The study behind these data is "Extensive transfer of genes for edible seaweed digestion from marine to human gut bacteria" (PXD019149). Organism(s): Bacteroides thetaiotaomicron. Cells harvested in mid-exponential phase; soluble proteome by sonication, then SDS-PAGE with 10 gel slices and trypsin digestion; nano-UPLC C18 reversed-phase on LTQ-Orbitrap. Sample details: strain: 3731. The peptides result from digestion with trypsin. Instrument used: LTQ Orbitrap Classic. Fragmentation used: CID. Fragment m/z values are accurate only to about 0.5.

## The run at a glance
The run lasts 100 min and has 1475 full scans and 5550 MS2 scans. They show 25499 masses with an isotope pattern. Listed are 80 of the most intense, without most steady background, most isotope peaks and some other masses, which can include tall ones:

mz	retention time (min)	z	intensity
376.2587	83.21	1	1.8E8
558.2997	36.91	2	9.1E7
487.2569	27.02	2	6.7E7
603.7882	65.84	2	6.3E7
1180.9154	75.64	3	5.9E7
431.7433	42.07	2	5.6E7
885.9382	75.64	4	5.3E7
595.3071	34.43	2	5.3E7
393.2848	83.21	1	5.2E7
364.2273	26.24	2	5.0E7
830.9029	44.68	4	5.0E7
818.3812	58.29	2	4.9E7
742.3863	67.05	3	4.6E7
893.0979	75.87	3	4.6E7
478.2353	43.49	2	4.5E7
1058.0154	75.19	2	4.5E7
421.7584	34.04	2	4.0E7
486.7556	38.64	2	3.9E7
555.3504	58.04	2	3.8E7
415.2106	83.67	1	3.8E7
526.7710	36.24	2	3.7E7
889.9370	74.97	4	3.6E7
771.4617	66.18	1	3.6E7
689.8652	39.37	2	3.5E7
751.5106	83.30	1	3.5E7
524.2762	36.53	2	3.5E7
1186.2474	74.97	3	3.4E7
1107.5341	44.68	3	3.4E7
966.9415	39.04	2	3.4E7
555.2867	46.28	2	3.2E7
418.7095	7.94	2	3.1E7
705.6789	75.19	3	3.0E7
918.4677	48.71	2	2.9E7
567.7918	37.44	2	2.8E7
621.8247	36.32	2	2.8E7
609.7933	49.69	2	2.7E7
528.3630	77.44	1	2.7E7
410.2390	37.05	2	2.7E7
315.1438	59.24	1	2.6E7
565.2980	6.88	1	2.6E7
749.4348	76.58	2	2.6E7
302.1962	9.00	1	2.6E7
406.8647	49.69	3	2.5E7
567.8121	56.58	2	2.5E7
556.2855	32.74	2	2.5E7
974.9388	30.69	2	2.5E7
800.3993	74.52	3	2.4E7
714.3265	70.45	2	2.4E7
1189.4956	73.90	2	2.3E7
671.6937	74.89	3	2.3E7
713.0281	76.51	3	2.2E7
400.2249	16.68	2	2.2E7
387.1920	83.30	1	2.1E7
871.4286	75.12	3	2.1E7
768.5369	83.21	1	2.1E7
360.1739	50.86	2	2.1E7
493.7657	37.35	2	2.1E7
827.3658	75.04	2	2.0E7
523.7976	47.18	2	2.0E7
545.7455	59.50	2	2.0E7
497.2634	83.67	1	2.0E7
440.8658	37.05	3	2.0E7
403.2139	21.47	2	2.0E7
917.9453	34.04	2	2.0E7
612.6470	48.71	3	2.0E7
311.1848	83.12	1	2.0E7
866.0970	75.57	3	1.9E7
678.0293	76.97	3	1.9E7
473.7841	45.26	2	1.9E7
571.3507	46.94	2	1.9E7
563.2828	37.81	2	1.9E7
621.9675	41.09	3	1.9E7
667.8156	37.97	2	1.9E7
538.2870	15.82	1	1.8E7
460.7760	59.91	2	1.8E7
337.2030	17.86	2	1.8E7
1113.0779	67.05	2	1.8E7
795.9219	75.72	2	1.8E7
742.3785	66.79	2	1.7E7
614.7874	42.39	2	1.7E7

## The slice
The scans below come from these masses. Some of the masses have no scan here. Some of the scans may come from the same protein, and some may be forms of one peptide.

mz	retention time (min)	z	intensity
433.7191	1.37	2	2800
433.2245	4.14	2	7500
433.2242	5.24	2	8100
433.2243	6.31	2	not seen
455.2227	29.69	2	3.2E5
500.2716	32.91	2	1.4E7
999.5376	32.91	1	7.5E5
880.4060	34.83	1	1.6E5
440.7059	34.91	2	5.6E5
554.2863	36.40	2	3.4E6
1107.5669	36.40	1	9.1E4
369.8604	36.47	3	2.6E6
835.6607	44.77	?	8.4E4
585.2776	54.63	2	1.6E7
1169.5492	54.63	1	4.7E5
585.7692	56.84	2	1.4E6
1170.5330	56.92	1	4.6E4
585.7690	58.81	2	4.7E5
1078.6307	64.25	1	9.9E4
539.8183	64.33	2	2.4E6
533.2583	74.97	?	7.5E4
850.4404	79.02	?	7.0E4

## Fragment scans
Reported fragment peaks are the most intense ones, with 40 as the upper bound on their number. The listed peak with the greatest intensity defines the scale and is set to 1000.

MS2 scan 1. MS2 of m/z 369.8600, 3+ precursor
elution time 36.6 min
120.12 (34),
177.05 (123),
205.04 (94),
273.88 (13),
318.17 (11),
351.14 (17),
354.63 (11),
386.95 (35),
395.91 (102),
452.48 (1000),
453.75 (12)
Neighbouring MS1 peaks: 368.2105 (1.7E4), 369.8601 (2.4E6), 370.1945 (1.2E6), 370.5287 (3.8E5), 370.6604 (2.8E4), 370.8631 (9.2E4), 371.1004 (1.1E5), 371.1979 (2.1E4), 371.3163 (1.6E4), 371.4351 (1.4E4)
Assigned peaks: [(395.91, "y7++"), (452.48, "y8++"), (205.04, "b2"), (386.95, "y7-H2O++"), (177.05, "a2"), (120.12, "imm(F)")]
Interpretation: GFLEDGDKVK
Confidence: fairly confident, 90%

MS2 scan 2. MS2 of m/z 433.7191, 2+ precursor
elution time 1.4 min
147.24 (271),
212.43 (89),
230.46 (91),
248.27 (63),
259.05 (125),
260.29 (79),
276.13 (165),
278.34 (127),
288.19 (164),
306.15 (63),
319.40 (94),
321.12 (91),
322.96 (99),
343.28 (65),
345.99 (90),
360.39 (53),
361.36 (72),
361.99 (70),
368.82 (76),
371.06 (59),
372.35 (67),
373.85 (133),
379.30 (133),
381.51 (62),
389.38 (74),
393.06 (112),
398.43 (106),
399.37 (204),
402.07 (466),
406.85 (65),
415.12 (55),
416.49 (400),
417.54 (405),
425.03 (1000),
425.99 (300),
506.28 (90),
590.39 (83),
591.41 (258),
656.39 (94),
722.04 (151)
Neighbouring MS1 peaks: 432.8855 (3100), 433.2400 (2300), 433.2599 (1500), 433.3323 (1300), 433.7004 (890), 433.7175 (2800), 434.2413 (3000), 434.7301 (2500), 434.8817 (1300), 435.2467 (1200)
Assigned peaks: [(147.24, "y1"), (361.36, "y3"), (591.41, "y5"), (360.39, "y6++"), (276.13, "b2"), (506.28, "b4"), (343.28, "y3-H2O"), (259.05, "b2-NH3"), (590.39, "b5-NH3"), (248.27, "a2"), (425.03, "parent-H2O++")]
Interpretation: M[Oxidation]KN[Deamidated]DTLK
Confidence: fairly confident, 90%

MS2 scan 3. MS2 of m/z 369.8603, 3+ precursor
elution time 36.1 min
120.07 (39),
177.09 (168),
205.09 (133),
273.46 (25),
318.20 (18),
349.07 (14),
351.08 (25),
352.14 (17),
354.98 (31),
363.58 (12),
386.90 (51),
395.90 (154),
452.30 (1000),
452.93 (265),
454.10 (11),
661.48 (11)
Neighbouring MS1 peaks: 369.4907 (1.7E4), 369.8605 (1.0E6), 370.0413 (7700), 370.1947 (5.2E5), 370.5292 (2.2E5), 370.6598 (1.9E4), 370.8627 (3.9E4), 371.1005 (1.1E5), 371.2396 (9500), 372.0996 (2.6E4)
Same precursor as scan 1. The peaks in common include that scan's b2, y7++ and y8++.
Assigned peaks: [(661.48, "y6"), (395.90, "y7++"), (452.30, "y8++"), (351.08, "y9+++"), (205.09, "b2"), (318.20, "b3"), (386.90, "y7-H2O++"), (177.09, "a2"), (120.07, "imm(F)")]
Interpretation: GFLEDGDKVK
Confidence: fairly confident, 90%

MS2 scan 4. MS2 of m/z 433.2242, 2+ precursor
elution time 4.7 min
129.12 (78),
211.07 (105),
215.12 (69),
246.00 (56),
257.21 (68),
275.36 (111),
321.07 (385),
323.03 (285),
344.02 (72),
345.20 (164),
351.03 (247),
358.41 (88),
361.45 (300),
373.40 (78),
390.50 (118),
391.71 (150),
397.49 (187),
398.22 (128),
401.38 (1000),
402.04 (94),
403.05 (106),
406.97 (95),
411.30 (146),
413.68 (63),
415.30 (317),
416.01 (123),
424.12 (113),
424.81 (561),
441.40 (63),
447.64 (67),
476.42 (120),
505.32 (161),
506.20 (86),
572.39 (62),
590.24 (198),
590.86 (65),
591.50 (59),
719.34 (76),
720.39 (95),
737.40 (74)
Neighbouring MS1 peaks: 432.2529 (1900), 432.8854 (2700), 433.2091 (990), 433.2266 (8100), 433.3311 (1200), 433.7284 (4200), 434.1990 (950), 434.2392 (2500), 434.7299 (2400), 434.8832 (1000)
Assigned peaks: [(361.45, "y3"), (476.42, "y4"), (590.24, "y5"), (390.50, "b3"), (505.32, "b4"), (719.34, "b6"), (129.12, "y1-H2O"), (572.39, "y5-H2O"), (373.40, "b3-NH3")]
Interpretation: M[Oxidation]KNDTLK
Confidence: tentative, 55%

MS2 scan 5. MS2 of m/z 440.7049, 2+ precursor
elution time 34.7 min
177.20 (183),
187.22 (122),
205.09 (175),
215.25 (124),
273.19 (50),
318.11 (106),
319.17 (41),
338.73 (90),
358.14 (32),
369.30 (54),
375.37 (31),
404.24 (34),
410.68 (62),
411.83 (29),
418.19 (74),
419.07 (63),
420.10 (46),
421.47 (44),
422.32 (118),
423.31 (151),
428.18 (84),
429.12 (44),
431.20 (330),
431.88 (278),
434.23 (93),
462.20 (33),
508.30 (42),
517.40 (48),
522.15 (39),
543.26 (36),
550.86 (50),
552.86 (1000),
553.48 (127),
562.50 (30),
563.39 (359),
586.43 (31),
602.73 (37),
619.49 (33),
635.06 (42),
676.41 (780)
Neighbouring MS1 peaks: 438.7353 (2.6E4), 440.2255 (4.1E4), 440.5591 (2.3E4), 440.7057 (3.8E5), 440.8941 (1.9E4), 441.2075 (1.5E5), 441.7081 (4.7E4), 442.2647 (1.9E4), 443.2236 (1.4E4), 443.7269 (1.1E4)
Compared with scan 3, the neutral mass is about 227.16 Da lighter. Recurring here: that scan's b2 and b3. Moved by the same mass, divided by the ion's charge: that scan's y6 to 434.23 (y4 here), y8++ to 338.73 (y6++ here).
Assigned peaks: [(434.23, "y4"), (563.39, "y5"), (676.41, "y6"), (338.73, "y6++"), (205.09, "b2"), (318.11, "b3"), (619.49, "b6"), (187.22, "b2-H2O"), (177.20, "a2"), (431.88, "parent-H2O++")]
Interpretation: GFLEDGDK
Confidence: fairly confident, 95%

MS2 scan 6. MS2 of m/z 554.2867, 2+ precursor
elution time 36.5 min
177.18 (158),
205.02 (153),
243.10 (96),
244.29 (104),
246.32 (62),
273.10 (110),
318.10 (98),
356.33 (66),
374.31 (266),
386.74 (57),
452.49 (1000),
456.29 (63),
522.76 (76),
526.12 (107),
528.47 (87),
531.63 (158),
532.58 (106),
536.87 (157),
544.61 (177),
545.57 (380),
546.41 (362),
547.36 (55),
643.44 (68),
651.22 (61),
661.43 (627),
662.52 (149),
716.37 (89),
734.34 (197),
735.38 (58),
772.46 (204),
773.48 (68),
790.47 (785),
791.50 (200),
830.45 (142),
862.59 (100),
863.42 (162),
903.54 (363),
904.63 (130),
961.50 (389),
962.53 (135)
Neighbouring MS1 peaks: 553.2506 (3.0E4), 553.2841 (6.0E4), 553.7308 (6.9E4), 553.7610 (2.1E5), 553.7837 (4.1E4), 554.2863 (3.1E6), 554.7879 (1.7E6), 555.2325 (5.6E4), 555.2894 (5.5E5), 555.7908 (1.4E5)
Same neutral mass as scan 3, at another charge and at about the same time. Shared peaks include that scan's b2, b3, y6 and y8++.
Assigned peaks: [(246.32, "y2"), (374.31, "y3"), (546.41, "y5"), (661.43, "y6"), (790.47, "y7"), (903.54, "y8"), (452.49, "y8++"), (526.12, "y9++"), (205.02, "b2"), (318.10, "b3"), (734.34, "b7"), (862.59, "b8"), (961.50, "b9"), (356.33, "y3-H2O"), (643.44, "y6-H2O"), (772.46, "y7-H2O"), (386.74, "y7-H2O++"), (716.37, "b7-H2O"), (177.18, "a2"), (545.57, "parent-H2O++"), (547.36, "y5 13C"), (662.52, "y6 13C"), (735.38, "b7 13C"), (791.50, "y7 13C"), (904.63, "y8 13C"), (962.53, "b9 13C")]
Interpretation: GFLEDGDKVK
Confidence: confident, 99%

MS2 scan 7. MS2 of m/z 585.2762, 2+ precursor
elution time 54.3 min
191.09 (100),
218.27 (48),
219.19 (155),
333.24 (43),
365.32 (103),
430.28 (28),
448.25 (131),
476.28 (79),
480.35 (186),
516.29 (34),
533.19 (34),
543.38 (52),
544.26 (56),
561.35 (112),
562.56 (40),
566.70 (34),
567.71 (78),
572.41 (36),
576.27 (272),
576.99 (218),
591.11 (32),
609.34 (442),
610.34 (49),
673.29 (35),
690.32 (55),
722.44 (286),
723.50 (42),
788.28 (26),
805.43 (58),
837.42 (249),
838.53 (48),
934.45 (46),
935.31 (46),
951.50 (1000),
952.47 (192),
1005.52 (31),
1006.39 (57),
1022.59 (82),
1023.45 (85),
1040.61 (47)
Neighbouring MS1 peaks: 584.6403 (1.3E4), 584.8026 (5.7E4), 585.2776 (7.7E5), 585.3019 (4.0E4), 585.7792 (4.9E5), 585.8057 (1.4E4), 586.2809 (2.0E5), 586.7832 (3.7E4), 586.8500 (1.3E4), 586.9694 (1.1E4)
Assigned peaks: [(218.27, "y2"), (365.32, "y3"), (480.35, "y4"), (609.34, "y5"), (722.44, "y6"), (837.42, "y7"), (951.50, "y8"), (476.28, "y8++"), (1022.59, "y9"), (219.19, "b2"), (333.24, "b3"), (448.25, "b4"), (561.35, "b5"), (690.32, "b6"), (805.43, "b7"), (952.47, "b8"), (1023.45, "b9"), (430.28, "b4-H2O"), (543.38, "b5-H2O"), (544.26, "b5-NH3"), (673.29, "b6-NH3"), (788.28, "b7-NH3"), (1006.39, "b9-NH3"), (191.09, "a2"), (576.27, "parent-H2O++"), (610.34, "y5 13C"), (723.50, "y6 13C"), (838.53, "y7 13C")]
Interpretation: FANDLEDFAK
Confidence: confident, 99%

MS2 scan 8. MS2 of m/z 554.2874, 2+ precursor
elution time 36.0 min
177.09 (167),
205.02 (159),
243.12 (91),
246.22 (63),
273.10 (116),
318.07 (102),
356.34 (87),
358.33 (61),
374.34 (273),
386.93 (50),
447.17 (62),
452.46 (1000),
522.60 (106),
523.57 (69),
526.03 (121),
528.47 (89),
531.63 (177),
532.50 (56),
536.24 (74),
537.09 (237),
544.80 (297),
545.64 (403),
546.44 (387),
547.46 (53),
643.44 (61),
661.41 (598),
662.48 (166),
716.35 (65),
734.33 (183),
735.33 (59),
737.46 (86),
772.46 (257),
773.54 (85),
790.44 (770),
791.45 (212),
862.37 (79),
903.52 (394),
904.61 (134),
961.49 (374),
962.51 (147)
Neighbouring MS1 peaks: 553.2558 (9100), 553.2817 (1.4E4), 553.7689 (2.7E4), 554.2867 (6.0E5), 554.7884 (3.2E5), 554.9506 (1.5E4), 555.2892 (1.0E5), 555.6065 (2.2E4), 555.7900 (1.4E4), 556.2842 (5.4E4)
The same neutral mass as scan 3, in a different charge state and at about the same time. Shared peaks include scan 3's b2, y6 and y8++.
Assigned peaks: [(246.22, "y2"), (374.34, "y3"), (661.41, "y6"), (790.44, "y7"), (903.52, "y8"), (452.46, "y8++"), (526.03, "y9++"), (205.02, "b2"), (447.17, "b4"), (734.33, "b7"), (862.37, "b8"), (961.49, "b9"), (356.34, "y3-H2O"), (643.44, "y6-H2O"), (772.46, "y7-H2O"), (386.93, "y7-H2O++"), (716.35, "b7-H2O"), (177.09, "a2"), (545.64, "parent-H2O++"), (662.48, "y6 13C"), (735.33, "b7 13C"), (773.54, "y7-H2O 13C"), (791.45, "y7 13C"), (904.61, "y8 13C"), (962.51, "b9 13C")]
Interpretation: GFLEDGDKVK
Confidence: confident, 99%

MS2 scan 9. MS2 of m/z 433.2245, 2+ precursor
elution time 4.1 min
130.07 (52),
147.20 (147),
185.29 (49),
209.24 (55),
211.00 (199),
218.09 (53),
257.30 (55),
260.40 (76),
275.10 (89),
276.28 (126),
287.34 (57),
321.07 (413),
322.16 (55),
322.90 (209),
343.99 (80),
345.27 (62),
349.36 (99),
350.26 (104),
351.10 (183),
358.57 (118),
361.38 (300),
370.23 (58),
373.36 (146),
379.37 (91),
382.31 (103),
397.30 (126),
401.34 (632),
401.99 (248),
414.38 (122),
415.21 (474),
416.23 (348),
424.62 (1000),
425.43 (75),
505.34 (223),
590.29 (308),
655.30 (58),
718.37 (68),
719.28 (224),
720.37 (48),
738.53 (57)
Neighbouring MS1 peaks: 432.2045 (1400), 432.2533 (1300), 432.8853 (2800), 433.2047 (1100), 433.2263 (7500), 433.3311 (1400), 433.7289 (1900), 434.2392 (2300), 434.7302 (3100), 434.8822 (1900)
Compared with scan 2, the neutral mass is about 0.99 Da lighter. The peaks in common include that scan's b2, y1 and y3.
Assigned peaks: [(147.20, "y1"), (260.40, "y2"), (361.38, "y3"), (590.29, "y5"), (718.37, "y6"), (276.28, "b2"), (505.34, "b4"), (373.36, "b3-NH3"), (424.62, "parent-H2O++")]
Interpretation: M[Oxidation]KNDTLK
Confidence: leaning, 75%

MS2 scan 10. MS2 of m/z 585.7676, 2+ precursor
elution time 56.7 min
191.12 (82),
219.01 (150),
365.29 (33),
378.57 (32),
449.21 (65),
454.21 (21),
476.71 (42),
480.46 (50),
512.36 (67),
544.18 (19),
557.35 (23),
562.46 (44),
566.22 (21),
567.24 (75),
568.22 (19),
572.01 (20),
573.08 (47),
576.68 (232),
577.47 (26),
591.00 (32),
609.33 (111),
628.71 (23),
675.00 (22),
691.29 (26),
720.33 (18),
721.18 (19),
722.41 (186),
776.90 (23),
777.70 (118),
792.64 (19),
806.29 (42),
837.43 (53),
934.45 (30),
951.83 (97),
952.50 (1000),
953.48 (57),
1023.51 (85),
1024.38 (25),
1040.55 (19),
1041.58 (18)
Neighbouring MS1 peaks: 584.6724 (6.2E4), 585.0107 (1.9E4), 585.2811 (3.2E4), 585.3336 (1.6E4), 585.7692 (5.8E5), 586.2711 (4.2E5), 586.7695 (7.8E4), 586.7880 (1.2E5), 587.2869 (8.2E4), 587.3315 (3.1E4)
Against scan 7, the neutral mass is about 0.98 Da heavier. Recurring here: scan 7's b2, y3, y4, y5, y6, y7 and y8++.
Assigned peaks: [(365.29, "y3"), (480.46, "y4"), (609.33, "y5"), (722.41, "y6"), (837.43, "y7"), (952.50, "y8"), (476.71, "y8++"), (1023.51, "y9"), (512.36, "y9++"), (219.01, "b2"), (449.21, "b4"), (691.29, "b6"), (806.29, "b7"), (934.45, "y8-H2O"), (191.12, "a2"), (576.68, "parent-H2O++")]
Interpretation: FAN[Deamidated]DLEDFAK
Confidence: confident, 99%

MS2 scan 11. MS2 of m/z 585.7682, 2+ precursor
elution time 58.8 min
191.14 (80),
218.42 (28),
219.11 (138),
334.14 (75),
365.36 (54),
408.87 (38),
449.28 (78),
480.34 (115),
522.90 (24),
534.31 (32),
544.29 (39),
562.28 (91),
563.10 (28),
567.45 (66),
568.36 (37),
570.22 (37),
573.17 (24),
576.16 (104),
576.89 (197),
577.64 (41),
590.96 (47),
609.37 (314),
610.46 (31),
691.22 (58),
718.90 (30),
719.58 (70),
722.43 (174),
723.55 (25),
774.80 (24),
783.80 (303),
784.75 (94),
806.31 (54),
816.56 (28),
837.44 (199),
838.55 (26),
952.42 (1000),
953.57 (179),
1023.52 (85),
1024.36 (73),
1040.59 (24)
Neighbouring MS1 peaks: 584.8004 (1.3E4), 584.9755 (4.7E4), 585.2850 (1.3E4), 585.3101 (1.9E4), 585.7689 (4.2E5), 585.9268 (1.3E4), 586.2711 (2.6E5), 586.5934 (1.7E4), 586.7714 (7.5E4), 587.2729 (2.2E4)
The same precursor as scan 10, but 2 min later. Recurring here: scan 10's b7, y3, y4, y5, y6, y7, y8 and y9.
Assigned peaks: [(365.36, "y3"), (480.34, "y4"), (609.37, "y5"), (722.43, "y6"), (837.44, "y7"), (952.42, "y8"), (1023.52, "y9"), (219.11, "b2"), (334.14, "b3"), (449.28, "b4"), (562.28, "b5"), (691.22, "b6"), (806.31, "b7"), (544.29, "b5-H2O"), (191.14, "a2"), (534.31, "a5"), (576.89, "parent-H2O++"), (563.10, "b5 13C"), (610.46, "y5 13C"), (723.55, "y6 13C"), (838.55, "y7 13C"), (953.57, "y8 13C")]
Interpretation: FAN[Deamidated]DLEDFAK
Confidence: confident, 99%

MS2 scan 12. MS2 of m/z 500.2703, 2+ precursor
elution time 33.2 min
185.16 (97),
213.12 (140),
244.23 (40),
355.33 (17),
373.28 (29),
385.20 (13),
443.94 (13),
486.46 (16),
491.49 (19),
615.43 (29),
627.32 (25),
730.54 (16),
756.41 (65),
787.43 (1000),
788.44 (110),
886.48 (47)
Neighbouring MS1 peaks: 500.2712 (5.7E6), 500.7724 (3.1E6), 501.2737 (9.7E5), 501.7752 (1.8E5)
Assigned peaks: [(244.23, "y2"), (373.28, "y3"), (615.43, "y5"), (787.43, "y7"), (886.48, "y8"), (213.12, "b2"), (385.20, "b4"), (627.32, "b6"), (756.41, "b7"), (185.16, "a2"), (788.44, "y7 13C")]
Interpretation: IVGDEIEPK
Confidence: confident, 99%

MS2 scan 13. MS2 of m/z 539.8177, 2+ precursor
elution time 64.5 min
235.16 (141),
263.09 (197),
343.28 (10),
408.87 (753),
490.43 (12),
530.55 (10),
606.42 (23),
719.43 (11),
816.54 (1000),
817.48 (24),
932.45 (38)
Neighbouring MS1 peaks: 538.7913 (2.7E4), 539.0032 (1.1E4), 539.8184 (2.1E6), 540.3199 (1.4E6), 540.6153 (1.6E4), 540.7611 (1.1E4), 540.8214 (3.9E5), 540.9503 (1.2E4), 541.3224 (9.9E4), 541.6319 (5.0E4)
Assigned peaks: [(606.42, "y5"), (719.43, "y6"), (816.54, "y7"), (408.87, "y7++"), (263.09, "b2"), (932.45, "b8"), (235.16, "a2"), (817.48, "y7 13C")]
Interpretation: VYPIFQALK
Confidence: confident, 99%

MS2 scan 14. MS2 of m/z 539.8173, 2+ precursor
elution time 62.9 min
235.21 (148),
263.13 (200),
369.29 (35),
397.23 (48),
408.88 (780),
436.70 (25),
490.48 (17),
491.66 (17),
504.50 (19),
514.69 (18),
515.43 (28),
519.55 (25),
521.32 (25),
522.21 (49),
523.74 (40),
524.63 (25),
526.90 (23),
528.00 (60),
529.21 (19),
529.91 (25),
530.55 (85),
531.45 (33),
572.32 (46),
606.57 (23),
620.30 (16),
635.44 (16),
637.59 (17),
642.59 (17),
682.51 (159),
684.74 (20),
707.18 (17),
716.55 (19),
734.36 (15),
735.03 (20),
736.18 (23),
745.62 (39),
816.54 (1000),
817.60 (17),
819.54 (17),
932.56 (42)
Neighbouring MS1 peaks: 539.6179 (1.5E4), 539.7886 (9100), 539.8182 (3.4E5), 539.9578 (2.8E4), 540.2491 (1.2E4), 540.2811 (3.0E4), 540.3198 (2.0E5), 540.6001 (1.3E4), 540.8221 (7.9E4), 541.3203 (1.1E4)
The same precursor as scan 13, but 2 min earlier. Recurring here: that scan's b2, b8, y5, y7 and y7++.
Assigned peaks: [(606.57, "y5"), (816.54, "y7"), (408.88, "y7++"), (263.13, "b2"), (932.56, "b8"), (235.21, "a2"), (530.55, "parent-H2O++"), (817.60, "y7 13C")]
Interpretation: VYPIFQALK
Confidence: confident, 99%

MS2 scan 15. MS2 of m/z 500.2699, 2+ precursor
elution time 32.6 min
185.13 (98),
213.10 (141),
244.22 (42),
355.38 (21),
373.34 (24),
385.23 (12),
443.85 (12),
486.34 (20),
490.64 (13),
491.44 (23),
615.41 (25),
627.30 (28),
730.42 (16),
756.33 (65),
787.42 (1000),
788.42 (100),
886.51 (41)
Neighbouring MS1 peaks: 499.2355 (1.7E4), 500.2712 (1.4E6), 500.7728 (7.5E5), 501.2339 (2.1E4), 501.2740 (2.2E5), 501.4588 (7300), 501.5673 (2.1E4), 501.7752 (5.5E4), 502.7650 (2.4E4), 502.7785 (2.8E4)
The same precursor as scan 12. Recurring here: that scan's b4, b6, b7, y2, y3, y5, y7 and y8.
Assigned peaks: [(244.22, "y2"), (373.34, "y3"), (615.41, "y5"), (730.42, "y6"), (787.42, "y7"), (886.51, "y8"), (213.10, "b2"), (385.23, "b4"), (627.30, "b6"), (756.33, "b7"), (355.38, "y3-H2O"), (185.13, "a2"), (491.44, "parent-H2O++"), (788.42, "y7 13C")]
Interpretation: IVGDEIEPK
Confidence: confident, 99%

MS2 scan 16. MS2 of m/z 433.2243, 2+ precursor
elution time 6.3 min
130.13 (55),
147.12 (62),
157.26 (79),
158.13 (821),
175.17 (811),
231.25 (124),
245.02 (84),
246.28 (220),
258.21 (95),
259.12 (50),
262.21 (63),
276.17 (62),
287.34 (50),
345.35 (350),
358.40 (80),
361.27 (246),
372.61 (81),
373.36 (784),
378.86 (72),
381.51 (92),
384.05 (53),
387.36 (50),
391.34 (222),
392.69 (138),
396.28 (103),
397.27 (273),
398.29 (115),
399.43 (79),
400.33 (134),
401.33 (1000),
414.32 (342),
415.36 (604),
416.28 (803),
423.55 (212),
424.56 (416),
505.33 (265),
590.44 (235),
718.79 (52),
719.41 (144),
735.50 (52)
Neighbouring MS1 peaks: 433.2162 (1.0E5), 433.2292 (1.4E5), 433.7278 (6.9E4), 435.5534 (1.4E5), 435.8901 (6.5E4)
Compared with scan 2, this peptide measures about 0.99 Da lighter. Recurring here: that scan's b2, y1 and y3.
Assigned peaks: [(147.12, "y1"), (361.27, "y3"), (590.44, "y5"), (276.17, "b2"), (505.33, "b4"), (719.41, "b6"), (130.13, "y1-NH3"), (258.21, "b2-H2O"), (373.36, "b3-NH3"), (424.56, "parent-H2O++")]
Interpretation: M[Oxidation]KNDTLK
Confidence: tentative, 50%

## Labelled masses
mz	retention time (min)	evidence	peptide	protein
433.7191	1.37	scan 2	M[Oxidation]KN[Deamidated]DTLK	infC
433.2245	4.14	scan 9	M[Oxidation]KNDTLK (uncertain)	infC, if the peptide is right
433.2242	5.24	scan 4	M[Oxidation]KNDTLK (uncertain)	infC, if the peptide is right
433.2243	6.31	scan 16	M[Oxidation]KNDTLK (uncertain)	infC, if the peptide is right
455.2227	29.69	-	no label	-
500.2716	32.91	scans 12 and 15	IVGDEIEPK	infC
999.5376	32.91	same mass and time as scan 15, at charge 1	IVGDEIEPK	infC
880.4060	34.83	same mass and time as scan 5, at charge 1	GFLEDGDK	infC
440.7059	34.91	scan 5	GFLEDGDK	infC
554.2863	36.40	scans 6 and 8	GFLEDGDKVK	infC
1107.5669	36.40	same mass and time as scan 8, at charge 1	GFLEDGDKVK	infC
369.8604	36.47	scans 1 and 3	GFLEDGDKVK	infC
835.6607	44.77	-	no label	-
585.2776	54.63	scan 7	FANDLEDFAK	infC
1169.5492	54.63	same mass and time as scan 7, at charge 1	FANDLEDFAK	infC
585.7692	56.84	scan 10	FAN[Deamidated]DLEDFAK	infC
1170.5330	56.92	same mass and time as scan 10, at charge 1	FAN[Deamidated]DLEDFAK	infC
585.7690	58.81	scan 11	FAN[Deamidated]DLEDFAK	infC
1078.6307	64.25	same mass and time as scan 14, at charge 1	VYPIFQALK	infC
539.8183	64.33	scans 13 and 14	VYPIFQALK	infC
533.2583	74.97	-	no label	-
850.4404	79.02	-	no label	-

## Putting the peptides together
- Scans 1, 2, 3, 5, 6, 7, 8, 10, 11, 12, 13, 14 and 15: 6 peptides of Translation initiation factor IF-3 (infC, Q8AAP1). These scans cover residues 1-7, 23-40, 112-121 and 144-153 of its 185 residues. Scans 4, 9 and 16 may belong here too.